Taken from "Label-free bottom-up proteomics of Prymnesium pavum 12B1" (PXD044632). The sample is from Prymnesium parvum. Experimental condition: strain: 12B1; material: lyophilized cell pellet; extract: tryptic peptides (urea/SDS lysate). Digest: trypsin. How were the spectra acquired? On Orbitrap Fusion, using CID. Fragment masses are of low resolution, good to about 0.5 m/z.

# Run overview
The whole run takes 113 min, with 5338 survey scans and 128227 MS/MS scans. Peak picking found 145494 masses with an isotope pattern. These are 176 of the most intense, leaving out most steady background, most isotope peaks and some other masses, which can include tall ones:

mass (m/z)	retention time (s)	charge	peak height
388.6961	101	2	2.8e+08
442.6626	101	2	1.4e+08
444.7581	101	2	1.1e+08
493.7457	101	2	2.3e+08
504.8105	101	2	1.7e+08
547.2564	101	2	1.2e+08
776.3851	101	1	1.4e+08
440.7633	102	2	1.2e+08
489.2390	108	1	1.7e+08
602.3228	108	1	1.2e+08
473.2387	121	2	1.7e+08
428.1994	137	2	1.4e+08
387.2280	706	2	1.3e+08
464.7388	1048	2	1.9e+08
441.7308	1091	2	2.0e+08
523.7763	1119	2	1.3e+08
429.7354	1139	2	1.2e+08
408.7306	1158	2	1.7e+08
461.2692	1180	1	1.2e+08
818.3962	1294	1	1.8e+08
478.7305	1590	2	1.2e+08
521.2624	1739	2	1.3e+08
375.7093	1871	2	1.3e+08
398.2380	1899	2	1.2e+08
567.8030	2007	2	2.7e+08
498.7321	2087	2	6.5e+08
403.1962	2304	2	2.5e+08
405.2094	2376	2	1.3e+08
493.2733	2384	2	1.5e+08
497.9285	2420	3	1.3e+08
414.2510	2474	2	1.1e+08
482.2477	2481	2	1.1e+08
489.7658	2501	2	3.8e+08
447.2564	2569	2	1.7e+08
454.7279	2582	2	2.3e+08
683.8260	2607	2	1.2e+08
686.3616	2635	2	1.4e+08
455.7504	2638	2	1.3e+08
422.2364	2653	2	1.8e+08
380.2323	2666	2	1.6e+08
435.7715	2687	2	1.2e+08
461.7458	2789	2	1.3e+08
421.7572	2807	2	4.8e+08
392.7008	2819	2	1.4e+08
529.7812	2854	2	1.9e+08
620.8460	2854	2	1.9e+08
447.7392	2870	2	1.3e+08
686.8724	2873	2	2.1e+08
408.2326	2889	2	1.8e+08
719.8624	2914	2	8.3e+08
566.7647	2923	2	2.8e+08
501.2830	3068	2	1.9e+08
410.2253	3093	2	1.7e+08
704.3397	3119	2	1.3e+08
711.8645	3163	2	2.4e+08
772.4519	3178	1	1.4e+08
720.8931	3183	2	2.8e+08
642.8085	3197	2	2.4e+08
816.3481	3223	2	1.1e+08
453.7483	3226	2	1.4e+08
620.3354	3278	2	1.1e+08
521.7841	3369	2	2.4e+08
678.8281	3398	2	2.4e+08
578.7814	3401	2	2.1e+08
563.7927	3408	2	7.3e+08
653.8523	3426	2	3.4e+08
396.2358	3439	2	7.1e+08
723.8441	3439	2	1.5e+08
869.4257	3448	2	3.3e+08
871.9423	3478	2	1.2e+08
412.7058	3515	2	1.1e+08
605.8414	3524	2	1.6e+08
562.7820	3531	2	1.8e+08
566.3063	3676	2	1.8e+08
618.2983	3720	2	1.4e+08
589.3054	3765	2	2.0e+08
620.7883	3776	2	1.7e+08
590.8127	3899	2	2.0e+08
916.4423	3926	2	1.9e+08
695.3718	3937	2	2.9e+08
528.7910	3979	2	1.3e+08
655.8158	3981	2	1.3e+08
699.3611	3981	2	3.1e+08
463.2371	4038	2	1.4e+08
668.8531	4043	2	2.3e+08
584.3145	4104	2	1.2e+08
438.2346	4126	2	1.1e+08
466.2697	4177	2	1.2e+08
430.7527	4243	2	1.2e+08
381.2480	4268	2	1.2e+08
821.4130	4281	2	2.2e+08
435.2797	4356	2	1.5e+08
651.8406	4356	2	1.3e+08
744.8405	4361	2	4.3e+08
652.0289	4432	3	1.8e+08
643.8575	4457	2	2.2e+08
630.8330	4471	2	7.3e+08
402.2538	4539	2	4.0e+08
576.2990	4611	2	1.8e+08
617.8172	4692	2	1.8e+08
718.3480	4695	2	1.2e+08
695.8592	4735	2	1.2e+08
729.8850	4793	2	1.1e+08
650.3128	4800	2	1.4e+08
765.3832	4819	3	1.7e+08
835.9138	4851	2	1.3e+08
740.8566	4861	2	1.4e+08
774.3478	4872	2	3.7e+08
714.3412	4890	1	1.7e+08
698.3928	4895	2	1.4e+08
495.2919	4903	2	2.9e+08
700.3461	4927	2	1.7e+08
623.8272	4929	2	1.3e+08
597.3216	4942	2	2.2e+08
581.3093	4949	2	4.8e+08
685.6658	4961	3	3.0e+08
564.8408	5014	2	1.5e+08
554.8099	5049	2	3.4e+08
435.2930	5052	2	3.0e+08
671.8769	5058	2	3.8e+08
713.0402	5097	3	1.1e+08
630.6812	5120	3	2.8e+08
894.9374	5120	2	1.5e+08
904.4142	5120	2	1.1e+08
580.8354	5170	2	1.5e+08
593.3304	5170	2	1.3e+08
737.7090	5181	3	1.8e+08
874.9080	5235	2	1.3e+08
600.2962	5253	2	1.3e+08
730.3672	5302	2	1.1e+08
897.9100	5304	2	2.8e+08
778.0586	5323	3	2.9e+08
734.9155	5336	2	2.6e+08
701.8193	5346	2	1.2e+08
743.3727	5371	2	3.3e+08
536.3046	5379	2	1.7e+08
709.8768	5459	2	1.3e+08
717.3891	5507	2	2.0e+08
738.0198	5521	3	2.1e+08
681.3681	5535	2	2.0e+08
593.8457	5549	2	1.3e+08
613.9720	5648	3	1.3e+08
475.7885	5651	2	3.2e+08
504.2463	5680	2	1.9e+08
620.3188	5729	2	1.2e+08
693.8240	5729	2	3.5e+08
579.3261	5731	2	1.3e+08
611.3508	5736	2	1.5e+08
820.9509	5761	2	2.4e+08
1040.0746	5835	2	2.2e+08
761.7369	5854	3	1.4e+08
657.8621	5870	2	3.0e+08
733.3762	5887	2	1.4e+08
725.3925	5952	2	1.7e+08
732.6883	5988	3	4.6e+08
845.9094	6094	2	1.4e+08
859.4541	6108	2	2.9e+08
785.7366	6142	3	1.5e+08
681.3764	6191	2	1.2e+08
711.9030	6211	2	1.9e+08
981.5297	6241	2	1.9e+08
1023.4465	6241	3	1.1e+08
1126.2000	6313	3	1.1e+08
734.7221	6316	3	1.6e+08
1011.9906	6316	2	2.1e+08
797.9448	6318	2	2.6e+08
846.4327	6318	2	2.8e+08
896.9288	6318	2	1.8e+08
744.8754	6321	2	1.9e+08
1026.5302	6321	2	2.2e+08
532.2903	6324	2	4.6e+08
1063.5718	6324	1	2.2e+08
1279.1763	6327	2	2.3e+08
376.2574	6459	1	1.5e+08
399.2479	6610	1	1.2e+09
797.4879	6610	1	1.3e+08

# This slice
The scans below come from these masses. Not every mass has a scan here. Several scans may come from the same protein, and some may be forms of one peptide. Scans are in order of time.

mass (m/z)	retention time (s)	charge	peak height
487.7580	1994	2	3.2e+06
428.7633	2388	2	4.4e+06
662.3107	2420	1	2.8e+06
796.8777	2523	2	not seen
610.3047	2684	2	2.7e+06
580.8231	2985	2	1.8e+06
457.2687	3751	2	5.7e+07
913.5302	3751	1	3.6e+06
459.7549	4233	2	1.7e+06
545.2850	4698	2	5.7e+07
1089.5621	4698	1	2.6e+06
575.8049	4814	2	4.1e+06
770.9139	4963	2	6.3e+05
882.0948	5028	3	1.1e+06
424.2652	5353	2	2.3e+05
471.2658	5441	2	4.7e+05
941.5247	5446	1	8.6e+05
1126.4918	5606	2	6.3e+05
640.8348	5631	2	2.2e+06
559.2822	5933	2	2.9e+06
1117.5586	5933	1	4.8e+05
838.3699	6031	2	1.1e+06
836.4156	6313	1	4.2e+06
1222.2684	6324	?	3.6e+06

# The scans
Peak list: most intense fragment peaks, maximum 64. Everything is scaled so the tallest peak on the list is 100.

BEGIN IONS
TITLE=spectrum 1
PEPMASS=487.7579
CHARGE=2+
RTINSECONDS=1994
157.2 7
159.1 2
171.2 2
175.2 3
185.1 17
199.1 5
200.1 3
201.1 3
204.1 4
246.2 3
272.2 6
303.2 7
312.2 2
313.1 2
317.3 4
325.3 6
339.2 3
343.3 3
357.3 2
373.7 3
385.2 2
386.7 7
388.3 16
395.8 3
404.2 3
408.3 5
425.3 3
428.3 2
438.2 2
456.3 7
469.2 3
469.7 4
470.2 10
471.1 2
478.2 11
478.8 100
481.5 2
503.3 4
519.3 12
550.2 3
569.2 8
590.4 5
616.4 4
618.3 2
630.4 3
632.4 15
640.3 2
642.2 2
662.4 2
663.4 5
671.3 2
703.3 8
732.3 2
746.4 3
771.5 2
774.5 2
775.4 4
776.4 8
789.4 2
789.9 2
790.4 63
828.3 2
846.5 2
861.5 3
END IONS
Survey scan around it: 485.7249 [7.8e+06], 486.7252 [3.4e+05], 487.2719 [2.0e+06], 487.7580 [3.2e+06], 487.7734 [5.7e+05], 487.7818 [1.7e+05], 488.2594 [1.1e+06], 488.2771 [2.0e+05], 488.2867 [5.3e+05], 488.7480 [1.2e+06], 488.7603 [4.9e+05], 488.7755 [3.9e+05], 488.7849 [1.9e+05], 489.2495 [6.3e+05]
Peptide candidates:
#1 LASALDAEGK (0.99)
Assignments:
m/z 157.2: a_2
m/z 185.1: b_2
m/z 204.1: y_2
m/z 272.2: b_3
m/z 325.3: b_4-H2O
m/z 343.3: b_4
m/z 404.2: y_4
m/z 456.3: b_5
m/z 478.8: parent-H2O²⁺
m/z 519.3: y_5
m/z 632.4: y_6
m/z 703.3: y_7
m/z 771.5: b_8
m/z 790.4: y_8
m/z 828.3: b_9
m/z 861.5: y_9

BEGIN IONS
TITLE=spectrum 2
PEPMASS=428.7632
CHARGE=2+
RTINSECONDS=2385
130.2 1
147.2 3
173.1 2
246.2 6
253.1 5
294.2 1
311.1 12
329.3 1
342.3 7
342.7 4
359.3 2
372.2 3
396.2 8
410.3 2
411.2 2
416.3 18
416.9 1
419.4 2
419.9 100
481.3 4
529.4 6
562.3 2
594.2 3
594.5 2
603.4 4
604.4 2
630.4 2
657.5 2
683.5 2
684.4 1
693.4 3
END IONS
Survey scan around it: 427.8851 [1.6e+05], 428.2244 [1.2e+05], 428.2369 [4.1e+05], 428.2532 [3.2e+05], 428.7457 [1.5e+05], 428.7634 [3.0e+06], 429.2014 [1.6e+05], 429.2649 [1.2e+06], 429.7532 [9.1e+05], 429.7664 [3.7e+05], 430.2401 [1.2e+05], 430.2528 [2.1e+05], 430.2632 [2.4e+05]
Peptide candidates:
#1 QAQLGLVK (0.99)
Assignments:
m/z 147.2: y_1
m/z 246.2: y_2
m/z 311.1: b_3-NH3
m/z 342.3: y_3-NH3
m/z 359.3: y_3
m/z 416.3: y_4
m/z 419.9: parent-H2O²⁺
m/z 481.3: b_5-NH3
m/z 529.4: y_5
m/z 594.5: b_6-NH3
m/z 693.4: b_7-NH3

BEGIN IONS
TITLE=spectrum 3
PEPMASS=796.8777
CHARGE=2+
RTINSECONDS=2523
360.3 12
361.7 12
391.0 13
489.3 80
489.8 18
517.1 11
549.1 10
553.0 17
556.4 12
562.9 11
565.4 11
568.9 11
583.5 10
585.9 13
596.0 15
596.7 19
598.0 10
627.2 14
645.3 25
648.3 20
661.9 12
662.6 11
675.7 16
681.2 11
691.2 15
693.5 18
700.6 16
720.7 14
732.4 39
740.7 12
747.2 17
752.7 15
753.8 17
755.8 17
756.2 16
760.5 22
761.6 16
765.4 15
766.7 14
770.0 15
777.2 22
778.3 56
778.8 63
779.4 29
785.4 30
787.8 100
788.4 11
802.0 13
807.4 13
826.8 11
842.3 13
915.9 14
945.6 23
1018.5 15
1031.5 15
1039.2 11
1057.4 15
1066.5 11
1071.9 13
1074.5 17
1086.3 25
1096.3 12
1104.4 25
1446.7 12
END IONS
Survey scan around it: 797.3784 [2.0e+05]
Peptide candidates:
#1 AMTSQEGTQGIEVNK (0.99)
Assignments:
m/z 360.3: y_3
m/z 489.3: y_4
m/z 648.3: b_6
m/z 778.3: a_8
m/z 787.8: parent-H2O²⁺
m/z 945.6: y_9
m/z 1074.5: y_10
m/z 1104.4: b_11
m/z 1446.7: b_14

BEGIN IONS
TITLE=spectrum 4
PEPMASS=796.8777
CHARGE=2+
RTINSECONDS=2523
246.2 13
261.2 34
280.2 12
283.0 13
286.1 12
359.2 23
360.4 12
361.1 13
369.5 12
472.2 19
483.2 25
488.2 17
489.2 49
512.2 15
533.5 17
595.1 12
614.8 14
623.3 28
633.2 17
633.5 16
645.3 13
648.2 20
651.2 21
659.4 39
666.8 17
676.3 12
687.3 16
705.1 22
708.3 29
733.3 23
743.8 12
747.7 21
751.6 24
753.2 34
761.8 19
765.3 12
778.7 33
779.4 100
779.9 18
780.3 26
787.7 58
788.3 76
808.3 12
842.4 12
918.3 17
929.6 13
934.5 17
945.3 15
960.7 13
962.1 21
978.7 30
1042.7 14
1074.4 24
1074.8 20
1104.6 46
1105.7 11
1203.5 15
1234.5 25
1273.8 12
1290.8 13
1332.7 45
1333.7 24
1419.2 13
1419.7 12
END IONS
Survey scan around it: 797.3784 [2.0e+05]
Same precursor as scan 3 and at about the same time. The peaks in common include scan 3's b_6, b_11, y_4, y_9 and y_10.
Peptide candidates:
#1 AMTSQEGTQGIEVNK (0.99)
Assignments:
m/z 261.2: y_2
m/z 286.1: b_3-H2O
m/z 472.2: y_4-NH3
m/z 489.2: y_4
m/z 645.3: y_12²⁺
m/z 648.2: b_6
m/z 659.4: y_6
m/z 687.3: b_7-H2O
m/z 705.1: b_7
m/z 934.5: b_9
m/z 945.3: y_9
m/z 1074.4: y_10
m/z 1104.6: b_11
m/z 1105.7: b_11 iso1
m/z 1332.7: b_13
m/z 1333.7: b_13 iso1

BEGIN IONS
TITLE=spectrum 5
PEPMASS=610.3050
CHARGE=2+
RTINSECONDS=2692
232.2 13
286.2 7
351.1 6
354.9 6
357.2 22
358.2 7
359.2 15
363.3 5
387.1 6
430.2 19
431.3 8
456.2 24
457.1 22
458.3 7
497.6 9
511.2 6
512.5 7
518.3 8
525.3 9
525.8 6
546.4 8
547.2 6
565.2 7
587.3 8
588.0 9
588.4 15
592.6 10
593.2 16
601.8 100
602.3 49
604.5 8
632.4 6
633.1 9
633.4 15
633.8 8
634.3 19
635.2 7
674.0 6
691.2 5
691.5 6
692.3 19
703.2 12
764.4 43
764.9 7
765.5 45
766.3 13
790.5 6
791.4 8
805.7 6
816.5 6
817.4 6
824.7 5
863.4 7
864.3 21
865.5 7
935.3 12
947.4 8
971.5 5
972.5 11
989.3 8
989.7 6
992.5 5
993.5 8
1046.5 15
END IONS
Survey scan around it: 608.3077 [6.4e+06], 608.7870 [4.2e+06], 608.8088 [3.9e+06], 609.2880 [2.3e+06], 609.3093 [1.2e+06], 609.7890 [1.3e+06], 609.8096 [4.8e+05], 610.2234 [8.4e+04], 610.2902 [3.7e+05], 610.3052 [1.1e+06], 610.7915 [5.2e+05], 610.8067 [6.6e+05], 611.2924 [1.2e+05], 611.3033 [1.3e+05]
Peptide candidates:
#1 VADAVMSNTVGR (0.99)
Assignments:
m/z 232.2: y_2
m/z 286.2: b_3
m/z 357.2: b_4
m/z 358.2: b_4 iso1
m/z 456.2: b_5
m/z 525.3: y_10²⁺
m/z 546.4: y_5
m/z 587.3: b_6
m/z 633.4: y_6
m/z 764.4: y_7
m/z 863.4: y_8
m/z 971.5: b_10-NH3

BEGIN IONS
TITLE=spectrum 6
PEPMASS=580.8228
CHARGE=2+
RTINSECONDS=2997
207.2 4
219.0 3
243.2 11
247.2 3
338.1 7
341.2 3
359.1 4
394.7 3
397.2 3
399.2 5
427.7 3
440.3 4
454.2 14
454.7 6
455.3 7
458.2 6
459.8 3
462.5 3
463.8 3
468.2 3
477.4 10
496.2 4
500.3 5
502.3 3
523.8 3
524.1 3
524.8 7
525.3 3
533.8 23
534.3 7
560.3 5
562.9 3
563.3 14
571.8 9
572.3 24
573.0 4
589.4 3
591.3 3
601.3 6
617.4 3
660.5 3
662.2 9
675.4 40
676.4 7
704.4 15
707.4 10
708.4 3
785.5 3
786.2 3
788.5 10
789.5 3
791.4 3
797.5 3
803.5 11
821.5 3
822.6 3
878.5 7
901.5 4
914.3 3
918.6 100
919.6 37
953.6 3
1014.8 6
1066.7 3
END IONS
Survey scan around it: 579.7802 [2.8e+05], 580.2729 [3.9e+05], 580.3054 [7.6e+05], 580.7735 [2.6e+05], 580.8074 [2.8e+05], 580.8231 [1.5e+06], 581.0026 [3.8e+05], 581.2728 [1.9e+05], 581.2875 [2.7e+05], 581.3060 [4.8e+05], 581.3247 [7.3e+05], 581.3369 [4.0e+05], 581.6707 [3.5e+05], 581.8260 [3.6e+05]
Peptide candidates:
#1 GGKPGYFPPLK (0.99)
Assignments:
m/z 243.2: b_3
m/z 397.2: b_5
m/z 454.2: y_4
m/z 560.3: b_6
m/z 571.8: parent-H2O²⁺
m/z 601.3: y_5
m/z 707.4: b_7
m/z 708.4: b_7 iso1
m/z 803.5: y_7-H2O
m/z 821.5: y_7
m/z 918.6: y_8
m/z 919.6: y_8 iso1
m/z 1014.8: b_10

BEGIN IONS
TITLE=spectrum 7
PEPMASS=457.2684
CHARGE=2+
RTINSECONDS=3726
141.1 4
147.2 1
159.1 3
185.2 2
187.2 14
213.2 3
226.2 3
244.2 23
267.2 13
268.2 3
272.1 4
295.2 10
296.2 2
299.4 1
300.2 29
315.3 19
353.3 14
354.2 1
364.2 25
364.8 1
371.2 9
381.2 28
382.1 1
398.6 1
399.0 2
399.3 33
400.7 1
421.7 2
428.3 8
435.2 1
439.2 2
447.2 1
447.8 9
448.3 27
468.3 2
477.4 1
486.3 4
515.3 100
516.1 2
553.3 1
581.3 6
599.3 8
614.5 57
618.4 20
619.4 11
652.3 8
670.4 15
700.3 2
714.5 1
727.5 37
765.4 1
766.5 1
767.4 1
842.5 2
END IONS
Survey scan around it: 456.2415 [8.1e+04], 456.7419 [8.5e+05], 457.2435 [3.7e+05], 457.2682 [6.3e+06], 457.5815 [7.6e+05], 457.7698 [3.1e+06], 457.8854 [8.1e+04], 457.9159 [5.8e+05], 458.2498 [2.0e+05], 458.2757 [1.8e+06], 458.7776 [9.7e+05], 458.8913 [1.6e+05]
Peptide candidates:
#1 ADLVSLAPK (0.99)
Assignments:
m/z 147.2: y_1
m/z 159.1: a_2
m/z 187.2: b_2
m/z 226.2: y_2-H2O
m/z 244.2: y_2
m/z 272.1: a_3
m/z 300.2: b_3
m/z 315.3: y_3
m/z 364.2: y_7²⁺
m/z 371.2: a_4
m/z 381.2: b_4-H2O
m/z 382.1: b_4-H2O iso1
m/z 399.3: b_4
m/z 428.3: y_4
m/z 448.3: parent-H2O²⁺
m/z 468.3: b_5-H2O
m/z 486.3: b_5
m/z 515.3: y_5
m/z 581.3: b_6-H2O
m/z 599.3: b_6
m/z 614.5: y_6
m/z 652.3: b_7-H2O
m/z 670.4: b_7
m/z 727.5: y_7
m/z 842.5: y_8

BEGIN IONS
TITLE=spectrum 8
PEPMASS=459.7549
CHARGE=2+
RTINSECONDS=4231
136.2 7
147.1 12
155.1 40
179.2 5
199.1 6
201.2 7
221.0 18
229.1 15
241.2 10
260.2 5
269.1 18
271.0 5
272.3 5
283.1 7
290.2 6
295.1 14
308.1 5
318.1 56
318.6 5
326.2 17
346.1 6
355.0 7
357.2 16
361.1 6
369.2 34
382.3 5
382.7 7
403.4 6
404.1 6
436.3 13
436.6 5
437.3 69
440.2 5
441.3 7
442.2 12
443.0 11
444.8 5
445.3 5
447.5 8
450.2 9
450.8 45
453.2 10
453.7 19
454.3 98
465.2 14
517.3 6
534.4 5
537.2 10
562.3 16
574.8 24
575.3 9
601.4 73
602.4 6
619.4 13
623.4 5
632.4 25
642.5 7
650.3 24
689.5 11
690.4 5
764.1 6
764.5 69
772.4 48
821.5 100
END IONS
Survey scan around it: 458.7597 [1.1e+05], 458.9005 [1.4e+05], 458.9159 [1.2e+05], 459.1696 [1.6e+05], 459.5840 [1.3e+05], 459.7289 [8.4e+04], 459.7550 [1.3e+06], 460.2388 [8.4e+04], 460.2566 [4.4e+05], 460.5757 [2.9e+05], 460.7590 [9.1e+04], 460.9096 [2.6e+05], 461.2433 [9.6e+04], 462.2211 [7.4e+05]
Against scan 6, the neutral mass is about 242.14 Da lighter. Shared peaks include scan 6's y_4, y_5 and y_7. Moved by the same mass: scan 6's b_5 to 155.1 (b_2 here), b_6 to 318.1 (b_3 here), b_7 to 465.2 (b_4 here), b_10 to 772.4 (b_7 here).
Peptide candidates:
#1 PGYFPPLK (0.99)
Assignments:
m/z 136.2: immonium Y
m/z 147.1: y_1
m/z 155.1: b_2
m/z 260.2: y_2
m/z 290.2: a_3
m/z 318.1: b_3
m/z 357.2: y_3
m/z 382.7: y_6²⁺
m/z 436.3: y_4-H2O
m/z 437.3: y_4-NH3 or a_4
m/z 450.8: parent-H2O²⁺
m/z 454.3: y_4
m/z 465.2: b_4
m/z 562.3: b_5
m/z 601.4: y_5
m/z 602.4: y_5 iso1
m/z 764.5: y_6
m/z 772.4: b_7
m/z 821.5: y_7

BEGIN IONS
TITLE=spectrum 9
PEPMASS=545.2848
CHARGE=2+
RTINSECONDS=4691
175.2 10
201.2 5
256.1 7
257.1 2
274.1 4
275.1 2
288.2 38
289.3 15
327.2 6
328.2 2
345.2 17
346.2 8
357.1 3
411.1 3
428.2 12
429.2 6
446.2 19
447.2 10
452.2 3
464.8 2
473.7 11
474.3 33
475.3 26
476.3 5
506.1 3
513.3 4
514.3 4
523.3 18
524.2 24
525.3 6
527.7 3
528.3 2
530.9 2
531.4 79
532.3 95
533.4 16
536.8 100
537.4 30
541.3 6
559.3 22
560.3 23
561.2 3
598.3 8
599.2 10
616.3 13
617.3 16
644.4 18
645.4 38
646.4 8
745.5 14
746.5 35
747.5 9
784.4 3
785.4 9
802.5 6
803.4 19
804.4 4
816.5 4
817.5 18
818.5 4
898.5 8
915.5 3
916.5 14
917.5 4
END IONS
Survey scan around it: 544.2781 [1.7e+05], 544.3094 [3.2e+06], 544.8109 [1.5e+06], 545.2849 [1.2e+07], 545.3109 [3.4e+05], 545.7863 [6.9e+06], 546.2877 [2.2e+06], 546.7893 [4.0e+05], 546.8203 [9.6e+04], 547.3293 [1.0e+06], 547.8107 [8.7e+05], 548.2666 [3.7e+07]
Peptide candidates:
#1 GSEATIGWLR (0.99)
Assignments:
m/z 175.2: y_1
m/z 256.1: b_3-H2O
m/z 274.1: b_3
m/z 288.2: y_2
m/z 327.2: b_4-H2O
m/z 345.2: b_4
m/z 428.2: b_5-H2O
m/z 446.2: b_5
m/z 474.3: y_3
m/z 513.3: y_4-H2O
m/z 531.4: y_4
m/z 541.3: b_6-H2O
m/z 559.3: b_6
m/z 598.3: b_7-H2O
m/z 616.3: b_7
m/z 644.4: y_5
m/z 745.5: y_6
m/z 784.4: b_8-H2O
m/z 802.5: b_8
m/z 816.5: y_7
m/z 915.5: b_9

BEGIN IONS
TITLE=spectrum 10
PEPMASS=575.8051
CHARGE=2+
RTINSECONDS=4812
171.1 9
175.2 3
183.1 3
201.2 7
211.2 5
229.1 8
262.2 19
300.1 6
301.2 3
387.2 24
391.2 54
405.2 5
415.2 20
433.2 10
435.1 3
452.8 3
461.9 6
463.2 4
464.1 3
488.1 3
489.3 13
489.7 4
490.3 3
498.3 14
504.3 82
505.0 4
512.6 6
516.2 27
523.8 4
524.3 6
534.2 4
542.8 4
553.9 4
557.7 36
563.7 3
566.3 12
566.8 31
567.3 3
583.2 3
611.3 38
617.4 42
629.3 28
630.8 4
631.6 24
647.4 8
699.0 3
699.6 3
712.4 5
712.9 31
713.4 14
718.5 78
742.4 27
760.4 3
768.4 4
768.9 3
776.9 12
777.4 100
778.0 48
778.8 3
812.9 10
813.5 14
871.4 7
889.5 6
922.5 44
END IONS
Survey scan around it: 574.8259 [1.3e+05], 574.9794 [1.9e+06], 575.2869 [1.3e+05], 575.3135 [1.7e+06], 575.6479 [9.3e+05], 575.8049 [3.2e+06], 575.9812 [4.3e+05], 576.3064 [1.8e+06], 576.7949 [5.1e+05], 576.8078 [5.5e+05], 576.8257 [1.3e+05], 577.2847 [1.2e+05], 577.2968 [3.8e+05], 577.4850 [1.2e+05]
Peptide candidates:
#1 EVGFTIIESR (0.99)
Assignments:
m/z 175.2: y_1
m/z 201.2: a_2
m/z 211.2: b_2-H2O
m/z 229.1: b_2
m/z 262.2: y_2
m/z 391.2: y_3
m/z 405.2: a_4
m/z 415.2: b_4-H2O
m/z 433.2: b_4
m/z 461.9: y_8²⁺
m/z 504.3: y_4
m/z 516.2: b_5-H2O
m/z 566.8: parent-H2O²⁺
m/z 617.4: y_5
m/z 629.3: b_6-H2O
m/z 647.4: b_6
m/z 718.5: y_6
m/z 742.4: b_7-H2O
m/z 760.4: b_7
m/z 889.5: b_8
m/z 922.5: y_8

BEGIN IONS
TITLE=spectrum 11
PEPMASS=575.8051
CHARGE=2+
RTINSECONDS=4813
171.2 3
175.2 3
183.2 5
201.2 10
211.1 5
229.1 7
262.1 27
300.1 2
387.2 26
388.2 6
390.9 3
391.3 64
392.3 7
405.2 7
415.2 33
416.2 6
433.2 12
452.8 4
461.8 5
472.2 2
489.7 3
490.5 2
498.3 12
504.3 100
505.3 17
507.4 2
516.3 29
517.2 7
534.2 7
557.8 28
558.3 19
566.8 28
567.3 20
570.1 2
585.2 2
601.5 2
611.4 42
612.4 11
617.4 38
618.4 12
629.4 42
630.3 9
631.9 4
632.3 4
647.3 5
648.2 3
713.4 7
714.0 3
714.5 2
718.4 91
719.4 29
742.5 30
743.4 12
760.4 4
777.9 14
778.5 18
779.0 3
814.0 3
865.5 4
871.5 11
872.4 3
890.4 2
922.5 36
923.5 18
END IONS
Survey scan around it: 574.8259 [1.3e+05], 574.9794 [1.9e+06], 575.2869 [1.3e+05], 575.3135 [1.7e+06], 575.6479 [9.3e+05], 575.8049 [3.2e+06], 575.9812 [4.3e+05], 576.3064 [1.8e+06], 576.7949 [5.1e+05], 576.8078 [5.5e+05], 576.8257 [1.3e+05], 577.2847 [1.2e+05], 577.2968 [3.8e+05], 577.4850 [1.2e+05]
Same precursor as scan 10 and at about the same time. Shared peaks include that scan's y_1, y_2, y_3, y_4, y_5, y_6, y_8 and y_8²⁺.
Peptide candidates:
#1 EVGFTIIESR (0.99)
Assignments:
m/z 175.2: y_1
m/z 201.2: a_2
m/z 211.1: b_2-H2O
m/z 229.1: b_2
m/z 262.1: y_2
m/z 391.3: y_3
m/z 392.3: y_3 iso1
m/z 405.2: a_4
m/z 415.2: b_4-H2O
m/z 433.2: b_4
m/z 461.8: y_8²⁺
m/z 504.3: y_4
m/z 505.3: y_4 iso1
m/z 516.3: b_5-H2O
m/z 517.2: b_5-H2O iso1
m/z 534.2: b_5
m/z 566.8: parent-H2O²⁺
m/z 617.4: y_5
m/z 618.4: y_5 iso1
m/z 629.4: b_6-H2O
m/z 630.3: b_6-H2O iso1
m/z 647.3: b_6
m/z 718.4: y_6
m/z 719.4: y_6 iso1
m/z 742.5: b_7-H2O
m/z 743.4: b_7-H2O iso1
m/z 760.4: b_7
m/z 865.5: y_7
m/z 871.5: b_8-H2O
m/z 872.4: b_8-H2O iso1
m/z 922.5: y_8
m/z 923.5: y_8 iso1

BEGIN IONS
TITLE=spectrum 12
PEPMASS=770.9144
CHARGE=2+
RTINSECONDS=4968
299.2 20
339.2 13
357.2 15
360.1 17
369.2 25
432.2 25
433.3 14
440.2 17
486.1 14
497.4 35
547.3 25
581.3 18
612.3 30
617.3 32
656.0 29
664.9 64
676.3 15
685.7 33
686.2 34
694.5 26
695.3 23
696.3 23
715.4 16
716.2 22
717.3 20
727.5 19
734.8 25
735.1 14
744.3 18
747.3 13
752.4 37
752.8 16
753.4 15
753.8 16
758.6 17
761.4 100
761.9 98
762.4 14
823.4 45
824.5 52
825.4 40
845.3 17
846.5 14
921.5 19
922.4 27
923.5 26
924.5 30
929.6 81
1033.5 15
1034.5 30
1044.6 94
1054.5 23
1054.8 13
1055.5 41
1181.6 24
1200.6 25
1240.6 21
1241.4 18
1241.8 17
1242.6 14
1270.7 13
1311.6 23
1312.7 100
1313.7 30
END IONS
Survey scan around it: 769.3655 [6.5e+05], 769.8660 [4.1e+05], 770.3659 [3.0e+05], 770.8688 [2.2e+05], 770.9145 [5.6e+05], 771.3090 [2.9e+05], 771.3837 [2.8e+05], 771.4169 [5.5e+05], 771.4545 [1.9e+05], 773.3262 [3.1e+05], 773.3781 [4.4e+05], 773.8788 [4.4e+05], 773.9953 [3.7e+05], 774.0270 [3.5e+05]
Peptide candidates:
#1 LVQGVDPSASELLGR (0.90)
Assignments:
m/z 497.4: b_5
m/z 612.3: b_6
m/z 664.9: y_13²⁺
m/z 761.9: parent-H2O²⁺
m/z 929.6: y_9
m/z 1044.6: y_10
m/z 1200.6: y_12

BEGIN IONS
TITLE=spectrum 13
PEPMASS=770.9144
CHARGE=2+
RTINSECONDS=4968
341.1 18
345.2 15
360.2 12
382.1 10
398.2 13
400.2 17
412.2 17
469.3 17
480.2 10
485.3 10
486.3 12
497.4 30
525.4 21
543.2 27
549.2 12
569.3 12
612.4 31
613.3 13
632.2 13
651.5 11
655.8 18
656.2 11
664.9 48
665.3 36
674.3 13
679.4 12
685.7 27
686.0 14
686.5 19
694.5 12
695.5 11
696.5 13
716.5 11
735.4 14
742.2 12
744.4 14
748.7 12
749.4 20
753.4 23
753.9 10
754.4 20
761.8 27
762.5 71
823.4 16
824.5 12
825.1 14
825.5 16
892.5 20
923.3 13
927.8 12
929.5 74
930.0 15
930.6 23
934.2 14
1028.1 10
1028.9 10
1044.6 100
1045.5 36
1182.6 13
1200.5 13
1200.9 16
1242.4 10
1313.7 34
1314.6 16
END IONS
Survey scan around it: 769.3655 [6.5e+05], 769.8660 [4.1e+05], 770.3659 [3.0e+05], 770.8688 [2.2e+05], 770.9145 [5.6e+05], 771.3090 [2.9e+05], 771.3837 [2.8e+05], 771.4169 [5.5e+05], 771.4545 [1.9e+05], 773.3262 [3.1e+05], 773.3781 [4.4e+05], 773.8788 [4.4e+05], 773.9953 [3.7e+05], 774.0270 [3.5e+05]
The same precursor as scan 12 and at about the same time. Shared peaks include scan 12's b_5, b_6, y_9, y_10 and y_13²⁺.
Peptide candidates:
#1 LVQGVDPSASELLGR (0.99)
Assignments:
m/z 345.2: y_3
m/z 398.2: b_4
m/z 469.3: a_5
m/z 497.4: b_5
m/z 612.4: b_6
m/z 613.3: b_6 iso1
m/z 664.9: y_13²⁺
m/z 674.3: y_6
m/z 929.5: y_9
m/z 1044.6: y_10
m/z 1045.5: y_10 iso1

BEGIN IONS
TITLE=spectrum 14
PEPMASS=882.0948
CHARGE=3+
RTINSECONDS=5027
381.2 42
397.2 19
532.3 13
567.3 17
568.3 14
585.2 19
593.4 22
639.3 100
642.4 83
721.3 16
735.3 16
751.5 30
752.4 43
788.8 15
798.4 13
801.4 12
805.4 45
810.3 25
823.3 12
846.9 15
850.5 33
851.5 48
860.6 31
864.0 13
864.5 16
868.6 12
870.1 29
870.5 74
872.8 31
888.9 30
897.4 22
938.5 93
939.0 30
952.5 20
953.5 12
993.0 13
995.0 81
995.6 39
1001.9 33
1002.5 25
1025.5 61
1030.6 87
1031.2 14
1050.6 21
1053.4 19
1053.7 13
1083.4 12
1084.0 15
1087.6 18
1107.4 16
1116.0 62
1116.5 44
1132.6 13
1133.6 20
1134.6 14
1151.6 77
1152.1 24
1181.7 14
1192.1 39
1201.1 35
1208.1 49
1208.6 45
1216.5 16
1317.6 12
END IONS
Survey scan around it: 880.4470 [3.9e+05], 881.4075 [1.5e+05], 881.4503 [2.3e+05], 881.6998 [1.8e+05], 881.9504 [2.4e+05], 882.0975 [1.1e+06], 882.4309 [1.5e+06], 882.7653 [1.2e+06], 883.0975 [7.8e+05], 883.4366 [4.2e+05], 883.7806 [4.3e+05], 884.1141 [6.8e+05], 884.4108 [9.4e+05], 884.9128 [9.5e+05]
Peptide candidates:
#1 QTIAGNALVGSYC[+57.0215]QMSNQGALVHPK (0.99)
Assignments:
m/z 381.2: y_3
m/z 397.2: b_4-NH3
m/z 567.3: b_6-H2O
m/z 585.2: b_6
m/z 593.4: y_5
m/z 721.3: y_7
m/z 735.3: y_13²⁺
m/z 751.5: b_8-H2O
m/z 850.5: b_9-H2O
m/z 860.6: y_15²⁺
m/z 868.6: b_9
m/z 888.9: y_16²⁺
m/z 938.5: y_17²⁺
m/z 995.0: y_18²⁺
m/z 1030.6: y_19²⁺
m/z 1050.6: y_10
m/z 1083.4: b_21²⁺
m/z 1087.6: y_20²⁺
m/z 1116.0: y_21²⁺
m/z 1132.6: b_22²⁺
m/z 1151.6: y_22²⁺
m/z 1181.7: y_11
m/z 1201.1: b_23²⁺
m/z 1208.1: y_23²⁺
m/z 1317.6: b_13-H2O

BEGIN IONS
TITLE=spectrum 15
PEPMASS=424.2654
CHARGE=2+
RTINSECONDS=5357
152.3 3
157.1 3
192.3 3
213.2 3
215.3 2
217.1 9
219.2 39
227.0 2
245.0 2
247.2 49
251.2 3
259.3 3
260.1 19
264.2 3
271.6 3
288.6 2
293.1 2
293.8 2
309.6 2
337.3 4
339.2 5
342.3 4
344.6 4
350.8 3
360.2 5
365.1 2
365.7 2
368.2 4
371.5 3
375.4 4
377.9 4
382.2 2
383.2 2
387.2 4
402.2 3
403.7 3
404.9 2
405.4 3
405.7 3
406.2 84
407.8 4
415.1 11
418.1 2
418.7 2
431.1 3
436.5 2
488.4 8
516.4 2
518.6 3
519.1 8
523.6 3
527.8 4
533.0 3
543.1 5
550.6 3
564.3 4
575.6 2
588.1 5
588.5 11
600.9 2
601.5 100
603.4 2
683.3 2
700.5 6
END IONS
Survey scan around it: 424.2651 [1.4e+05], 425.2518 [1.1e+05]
Peptide candidates:
#1 FVILDLK (0.99)
Assignments:
m/z 219.2: a_2
m/z 247.2: b_2
m/z 260.1: y_2
m/z 342.3: b_3-H2O
m/z 360.2: b_3
m/z 415.1: parent-H2O²⁺
m/z 488.4: y_4
m/z 588.5: b_5
m/z 601.5: y_5
m/z 700.5: y_6

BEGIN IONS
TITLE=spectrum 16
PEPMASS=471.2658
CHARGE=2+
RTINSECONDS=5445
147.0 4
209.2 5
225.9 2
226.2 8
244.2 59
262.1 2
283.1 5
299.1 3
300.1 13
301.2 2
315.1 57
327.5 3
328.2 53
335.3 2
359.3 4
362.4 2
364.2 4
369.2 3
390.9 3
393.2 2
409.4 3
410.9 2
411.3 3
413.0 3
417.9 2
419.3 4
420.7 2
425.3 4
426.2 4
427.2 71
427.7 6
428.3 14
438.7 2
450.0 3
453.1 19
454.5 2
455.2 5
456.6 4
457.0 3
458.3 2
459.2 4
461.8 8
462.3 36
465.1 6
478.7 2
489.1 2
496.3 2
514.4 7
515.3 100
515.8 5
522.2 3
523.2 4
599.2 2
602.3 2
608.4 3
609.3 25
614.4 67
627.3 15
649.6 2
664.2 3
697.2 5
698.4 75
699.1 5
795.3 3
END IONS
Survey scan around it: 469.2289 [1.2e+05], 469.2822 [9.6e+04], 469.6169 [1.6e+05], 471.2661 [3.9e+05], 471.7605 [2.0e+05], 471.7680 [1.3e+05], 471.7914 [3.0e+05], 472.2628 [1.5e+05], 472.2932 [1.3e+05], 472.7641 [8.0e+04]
Relative to scan 7, this peptide measures about 27.99 Da heavier. Shared peaks include scan 7's y_1, y_2, y_3, y_4, y_5 and y_6. Moved by the same mass: that scan's b_3 to 328.2, b_4 to 427.2, b_5 to 514.4, b_6 to 627.3, b_7 to 698.4.
Peptide candidates:
#1 [+27.9949]-ADLVSLAPK (0.90)
Assignments:
m/z 147.0: y_1
m/z 226.2: y_2-H2O
m/z 244.2: y_2
m/z 300.1: a_3
m/z 315.1: y_3
m/z 328.2: b_3
m/z 411.3: y_4-NH3
m/z 427.2: b_4
m/z 428.3: y_4
m/z 462.3: parent-H2O²⁺
m/z 496.3: b_5-H2O
m/z 514.4: b_5
m/z 515.3: y_5
m/z 609.3: b_6-H2O
m/z 614.4: y_6
m/z 627.3: b_6
m/z 698.4: b_7

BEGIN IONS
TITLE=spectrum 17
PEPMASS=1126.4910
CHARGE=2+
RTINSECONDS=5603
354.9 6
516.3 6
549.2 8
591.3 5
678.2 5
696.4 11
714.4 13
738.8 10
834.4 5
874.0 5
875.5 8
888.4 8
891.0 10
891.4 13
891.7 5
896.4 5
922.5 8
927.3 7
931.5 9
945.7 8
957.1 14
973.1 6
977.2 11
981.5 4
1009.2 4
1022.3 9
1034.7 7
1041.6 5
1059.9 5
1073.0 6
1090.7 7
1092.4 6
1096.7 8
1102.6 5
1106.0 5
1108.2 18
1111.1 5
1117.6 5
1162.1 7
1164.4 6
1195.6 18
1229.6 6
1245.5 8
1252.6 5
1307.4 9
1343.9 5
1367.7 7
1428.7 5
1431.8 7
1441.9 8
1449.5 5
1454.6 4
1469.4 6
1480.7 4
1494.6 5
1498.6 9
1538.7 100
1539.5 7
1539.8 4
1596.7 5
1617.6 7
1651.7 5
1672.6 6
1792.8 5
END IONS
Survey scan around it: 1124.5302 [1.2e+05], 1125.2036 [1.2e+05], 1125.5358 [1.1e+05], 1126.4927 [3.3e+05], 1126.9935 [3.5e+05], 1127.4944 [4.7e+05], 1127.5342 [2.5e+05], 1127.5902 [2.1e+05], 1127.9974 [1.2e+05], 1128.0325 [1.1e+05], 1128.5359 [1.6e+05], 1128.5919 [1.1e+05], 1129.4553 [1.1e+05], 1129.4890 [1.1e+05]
Peptide candidates:
#1 IEEGDGLPDMC[+57.0215]LTSVC[+57.0215]DAAAK (0.90)
Assignments:
m/z 516.3: a_5
m/z 696.4: b_7-H2O
m/z 714.4: b_7
m/z 922.5: y_9
m/z 1117.6: parent-H2O²⁺
m/z 1195.6: y_11
m/z 1431.8: b_13
m/z 1538.7: y_14
m/z 1539.5: y_14 iso1
m/z 1651.7: y_15

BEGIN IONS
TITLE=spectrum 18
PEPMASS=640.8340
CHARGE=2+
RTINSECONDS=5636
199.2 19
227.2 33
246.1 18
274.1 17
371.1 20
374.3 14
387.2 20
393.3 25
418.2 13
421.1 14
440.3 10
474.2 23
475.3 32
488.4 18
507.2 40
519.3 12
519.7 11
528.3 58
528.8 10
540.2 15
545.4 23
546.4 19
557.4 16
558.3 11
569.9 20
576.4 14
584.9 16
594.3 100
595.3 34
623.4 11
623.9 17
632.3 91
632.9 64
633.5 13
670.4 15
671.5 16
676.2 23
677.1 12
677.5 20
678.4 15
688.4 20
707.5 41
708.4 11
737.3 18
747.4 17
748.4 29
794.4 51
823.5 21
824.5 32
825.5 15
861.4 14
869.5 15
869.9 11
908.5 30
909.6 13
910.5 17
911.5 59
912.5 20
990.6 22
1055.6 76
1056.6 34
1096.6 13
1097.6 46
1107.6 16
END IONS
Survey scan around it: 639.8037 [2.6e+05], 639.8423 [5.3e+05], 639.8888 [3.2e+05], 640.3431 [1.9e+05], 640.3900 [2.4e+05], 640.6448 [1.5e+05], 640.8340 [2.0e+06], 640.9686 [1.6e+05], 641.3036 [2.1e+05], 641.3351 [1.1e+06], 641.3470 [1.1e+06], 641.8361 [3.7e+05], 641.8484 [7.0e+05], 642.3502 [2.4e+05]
Peptide candidates:
#1 LAGESFMASIVR (0.99)
Assignments:
m/z 274.1: y_2
m/z 371.1: b_4
m/z 387.2: y_3
m/z 474.2: y_4
m/z 545.4: y_5
m/z 676.2: y_6
m/z 677.1: y_6 iso1
m/z 823.5: y_7
m/z 910.5: y_8
m/z 1096.6: y_10

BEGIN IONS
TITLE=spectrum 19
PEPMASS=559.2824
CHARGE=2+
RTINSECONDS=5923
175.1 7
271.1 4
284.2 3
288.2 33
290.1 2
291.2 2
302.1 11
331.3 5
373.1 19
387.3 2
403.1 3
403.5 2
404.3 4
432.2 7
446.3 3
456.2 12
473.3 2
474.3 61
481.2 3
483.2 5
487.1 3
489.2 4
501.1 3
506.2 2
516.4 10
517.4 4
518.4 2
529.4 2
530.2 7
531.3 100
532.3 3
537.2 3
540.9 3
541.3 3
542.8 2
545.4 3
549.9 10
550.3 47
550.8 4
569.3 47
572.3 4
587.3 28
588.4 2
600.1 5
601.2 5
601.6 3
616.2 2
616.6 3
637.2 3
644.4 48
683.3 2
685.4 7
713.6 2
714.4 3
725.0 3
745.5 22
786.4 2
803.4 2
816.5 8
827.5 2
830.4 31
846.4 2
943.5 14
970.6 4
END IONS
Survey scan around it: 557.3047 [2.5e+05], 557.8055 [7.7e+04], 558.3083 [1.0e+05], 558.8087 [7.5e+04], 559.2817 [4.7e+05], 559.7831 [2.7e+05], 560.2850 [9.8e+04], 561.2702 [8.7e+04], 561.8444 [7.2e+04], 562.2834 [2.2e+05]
Compared with scan 9, this peptide measures about 28.00 Da heavier. Recurring here: scan 9's y_1, y_2, y_3, y_4, y_5, y_6 and y_7. Shifted by that mass: scan 9's b_3 to 302.1, b_4 to 373.1, b_6 to 587.3, b_8 to 830.4, b_9 to 943.5.
Peptide candidates:
#1 [+27.9949]-GSEATIGWLR (0.90)
Assignments:
m/z 175.1: y_1
m/z 284.2: b_3-H2O
m/z 288.2: y_2
m/z 302.1: b_3
m/z 373.1: b_4
m/z 456.2: b_5-H2O
m/z 474.3: y_3
m/z 531.3: y_4
m/z 532.3: y_4 iso1
m/z 550.3: parent-H2O²⁺
m/z 569.3: b_6-H2O
m/z 587.3: b_6
m/z 588.4: b_6 iso1
m/z 644.4: y_5
m/z 745.5: y_6
m/z 816.5: y_7
m/z 830.4: b_8
m/z 943.5: b_9

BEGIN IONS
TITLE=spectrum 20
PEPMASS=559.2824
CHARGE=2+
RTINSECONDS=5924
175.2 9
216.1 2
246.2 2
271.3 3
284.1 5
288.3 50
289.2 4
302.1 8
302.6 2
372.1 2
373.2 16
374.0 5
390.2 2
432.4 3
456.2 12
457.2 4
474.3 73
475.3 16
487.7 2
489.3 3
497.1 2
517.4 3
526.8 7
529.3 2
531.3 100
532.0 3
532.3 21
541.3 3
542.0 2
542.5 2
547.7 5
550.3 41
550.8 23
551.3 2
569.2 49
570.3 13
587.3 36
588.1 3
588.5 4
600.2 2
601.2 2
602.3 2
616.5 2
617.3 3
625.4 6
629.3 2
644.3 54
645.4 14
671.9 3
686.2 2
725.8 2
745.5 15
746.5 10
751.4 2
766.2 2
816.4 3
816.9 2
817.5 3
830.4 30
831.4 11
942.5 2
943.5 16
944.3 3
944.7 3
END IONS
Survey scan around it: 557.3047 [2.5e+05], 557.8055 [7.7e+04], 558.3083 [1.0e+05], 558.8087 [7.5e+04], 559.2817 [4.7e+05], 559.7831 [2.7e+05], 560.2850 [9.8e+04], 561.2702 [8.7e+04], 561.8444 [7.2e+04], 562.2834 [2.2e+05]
Same precursor as scan 19 and at about the same time. The peaks in common include that scan's b_6, b_8, b_9, y_1, y_2, y_3, y_4 and y_6.
Peptide candidates:
#1 [+27.9949]-GSEATIGWLR (0.90)
Assignments:
m/z 175.2: y_1
m/z 271.3: y_2-NH3
m/z 284.1: b_3-H2O
m/z 288.3: y_2
m/z 302.1: b_3
m/z 373.2: b_4
m/z 374.0: b_4 iso1
m/z 456.2: b_5-H2O
m/z 457.2: b_5-H2O iso1
m/z 474.3: y_3
m/z 475.3: y_3 iso1
m/z 531.3: y_4
m/z 550.3: parent-H2O²⁺
m/z 569.2: b_6-H2O
m/z 570.3: b_6-H2O iso1
m/z 587.3: b_6
m/z 644.3: y_5 or b_7
m/z 745.5: y_6
m/z 830.4: b_8
m/z 831.4: b_8 iso1
m/z 943.5: b_9
m/z 944.3: b_9 iso1

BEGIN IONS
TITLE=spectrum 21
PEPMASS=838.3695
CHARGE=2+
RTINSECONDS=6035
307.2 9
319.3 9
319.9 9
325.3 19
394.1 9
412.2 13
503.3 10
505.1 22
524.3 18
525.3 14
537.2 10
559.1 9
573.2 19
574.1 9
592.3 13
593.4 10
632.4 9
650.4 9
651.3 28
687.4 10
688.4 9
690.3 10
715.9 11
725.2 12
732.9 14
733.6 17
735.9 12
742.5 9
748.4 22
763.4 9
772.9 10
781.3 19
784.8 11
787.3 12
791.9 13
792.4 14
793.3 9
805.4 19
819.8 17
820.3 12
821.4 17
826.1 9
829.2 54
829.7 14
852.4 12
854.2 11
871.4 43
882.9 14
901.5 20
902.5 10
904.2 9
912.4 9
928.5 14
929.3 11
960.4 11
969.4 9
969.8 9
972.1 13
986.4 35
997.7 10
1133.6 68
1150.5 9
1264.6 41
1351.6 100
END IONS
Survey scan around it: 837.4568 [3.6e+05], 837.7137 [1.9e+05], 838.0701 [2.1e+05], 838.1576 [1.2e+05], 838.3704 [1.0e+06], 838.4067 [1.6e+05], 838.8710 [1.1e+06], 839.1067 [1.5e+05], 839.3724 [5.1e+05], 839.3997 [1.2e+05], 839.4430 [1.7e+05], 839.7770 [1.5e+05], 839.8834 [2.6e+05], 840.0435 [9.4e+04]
Peptide candidates:
#1 NPISMFDGYNFDGAK (0.99)
Assignments:
m/z 307.2: b_3-H2O
m/z 325.3: b_3
m/z 412.2: b_4
m/z 537.2: y_5
m/z 651.3: y_6
m/z 690.3: b_6
m/z 732.9: y_13²⁺
m/z 787.3: b_7-H2O
m/z 805.4: b_7
m/z 829.2: parent-H2O²⁺
m/z 871.4: y_8
m/z 969.4: y_9-NH3
m/z 986.4: y_9
m/z 1133.6: y_10
m/z 1264.6: y_11
m/z 1351.6: y_12

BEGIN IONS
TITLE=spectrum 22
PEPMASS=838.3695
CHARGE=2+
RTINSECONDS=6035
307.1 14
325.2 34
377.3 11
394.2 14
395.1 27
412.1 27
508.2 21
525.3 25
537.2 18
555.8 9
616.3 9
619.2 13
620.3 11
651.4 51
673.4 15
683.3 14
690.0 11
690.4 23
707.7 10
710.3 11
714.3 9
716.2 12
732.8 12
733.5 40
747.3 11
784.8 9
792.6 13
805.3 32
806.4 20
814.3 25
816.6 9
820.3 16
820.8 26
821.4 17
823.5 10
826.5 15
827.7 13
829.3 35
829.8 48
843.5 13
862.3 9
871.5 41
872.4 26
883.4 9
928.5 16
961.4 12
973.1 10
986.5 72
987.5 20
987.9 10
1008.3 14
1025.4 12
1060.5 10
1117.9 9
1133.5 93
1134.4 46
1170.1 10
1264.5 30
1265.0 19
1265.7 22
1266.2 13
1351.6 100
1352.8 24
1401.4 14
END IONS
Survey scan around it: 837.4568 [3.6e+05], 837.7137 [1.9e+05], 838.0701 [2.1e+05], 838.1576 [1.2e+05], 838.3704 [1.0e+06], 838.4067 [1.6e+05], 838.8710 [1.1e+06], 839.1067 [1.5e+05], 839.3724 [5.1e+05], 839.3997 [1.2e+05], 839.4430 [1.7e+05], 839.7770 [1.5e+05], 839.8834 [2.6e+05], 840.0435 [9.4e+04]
The same precursor as scan 21 and at about the same time. The peaks in common include that scan's y_5, y_6, y_8, y_9, y_10, y_11, y_12 and y_13²⁺.
Peptide candidates:
#1 NPISMFDGYNFDGAK (0.99)
Assignments:
m/z 307.1: b_3-H2O
m/z 325.2: b_3
m/z 394.2: b_4-H2O
m/z 395.1: b_4-NH3
m/z 412.1: b_4
m/z 525.3: b_5-H2O
m/z 537.2: y_5
m/z 651.4: y_6
m/z 673.4: b_6-NH3
m/z 690.4: b_6
m/z 732.8: y_13²⁺
m/z 805.3: b_7
m/z 806.4: b_7 iso1
m/z 814.3: y_7
m/z 829.8: parent-H2O²⁺
m/z 862.3: b_8
m/z 871.5: y_8
m/z 872.4: y_8 iso1
m/z 986.5: y_9
m/z 987.5: y_9 iso1
m/z 1008.3: b_9-NH3
m/z 1025.4: b_9
m/z 1133.5: y_10
m/z 1134.4: y_10 iso1
m/z 1264.5: y_11
m/z 1351.6: y_12
m/z 1352.8: y_12 iso1
m/z 1401.4: b_12

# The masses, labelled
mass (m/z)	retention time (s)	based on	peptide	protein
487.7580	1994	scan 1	LASALDAEGK	protochlorophyllide reductase (A0AB34IZP1)
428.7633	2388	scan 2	QAQLGLVK	Methyltransferase (A0AB34JLY3)
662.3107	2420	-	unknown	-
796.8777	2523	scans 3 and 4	AMTSQEGTQGIEVNK	Methyltransferase (A0AB34JLY3)
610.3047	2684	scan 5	VADAVMSNTVGR	protochlorophyllide reductase (A0AB34IZP1)
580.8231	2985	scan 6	GGKPGYFPPLK	Chloroplast light harvesting protein (A0AB34JK05)
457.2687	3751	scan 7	ADLVSLAPK	Chloroplast light harvesting protein (A0AB34JK05)
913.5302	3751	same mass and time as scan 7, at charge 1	ADLVSLAPK	Chloroplast light harvesting protein (A0AB34JK05)
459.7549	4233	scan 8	PGYFPPLK	Chloroplast light harvesting protein (A0AB34JK05)
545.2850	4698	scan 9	GSEATIGWLR	Chloroplast light harvesting protein (A0AB34JK05)
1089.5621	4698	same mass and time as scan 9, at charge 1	GSEATIGWLR	Chloroplast light harvesting protein (A0AB34JK05)
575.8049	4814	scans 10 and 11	EVGFTIIESR	Methyltransferase (A0AB34JLY3)
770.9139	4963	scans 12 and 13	LVQGVDPSASELLGR	STAS domain-containing protein (A0AB34IQA1)
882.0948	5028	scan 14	QTIAGNALVGSYC[+57.0215]QMSNQGALVHPK	EIF6
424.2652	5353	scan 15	FVILDLK	STAS domain-containing protein (A0AB34IQA1)
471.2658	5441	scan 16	[+27.9949]-ADLVSLAPK	Chloroplast light harvesting protein (A0AB34JK05)
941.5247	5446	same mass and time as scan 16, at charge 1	[+27.9949]-ADLVSLAPK	Chloroplast light harvesting protein (A0AB34JK05)
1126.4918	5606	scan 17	IEEGDGLPDMC[+57.0215]LTSVC[+57.0215]DAAAK	Methyltransferase (A0AB34JLY3)
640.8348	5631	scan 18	LAGESFMASIVR	Methyltransferase (A0AB34JLY3)
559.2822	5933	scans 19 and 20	[+27.9949]-GSEATIGWLR	Chloroplast light harvesting protein (A0AB34JK05)
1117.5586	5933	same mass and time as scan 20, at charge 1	[+27.9949]-GSEATIGWLR	Chloroplast light harvesting protein (A0AB34JK05)
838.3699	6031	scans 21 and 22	NPISMFDGYNFDGAK	protochlorophyllide reductase (A0AB34IZP1)
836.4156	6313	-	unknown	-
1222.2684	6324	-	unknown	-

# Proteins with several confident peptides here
- Scans 1, 5, 21 and 22: 3 peptides of protochlorophyllide reductase (AB1Y20_004743, A0AB34IZP1). These scans cover residues 216-230, 437-448 and 513-522 of its 556 residues.
- Scans 2, 3, 4, 10, 11, 17 and 18: 5 peptides of Methyltransferase (AB1Y20_017901, A0AB34JLY3). These scans cover residues 18-32, 84-95, 234-264 and 327-334 of its 356 residues.
- Scans 6, 7, 8, 9, 16, 19 and 20: 4 peptides of Chloroplast light harvesting protein (AB1Y20_022771, A0AB34JK05). These scans cover residues 32-40, 62-71 and 157-167 of its 270 residues.
- Scans 12, 13 and 15: 2 peptides of STAS domain-containing protein (AB1Y20_010778, A0AB34IQA1). These scans cover residues 498-519 of its 886 residues.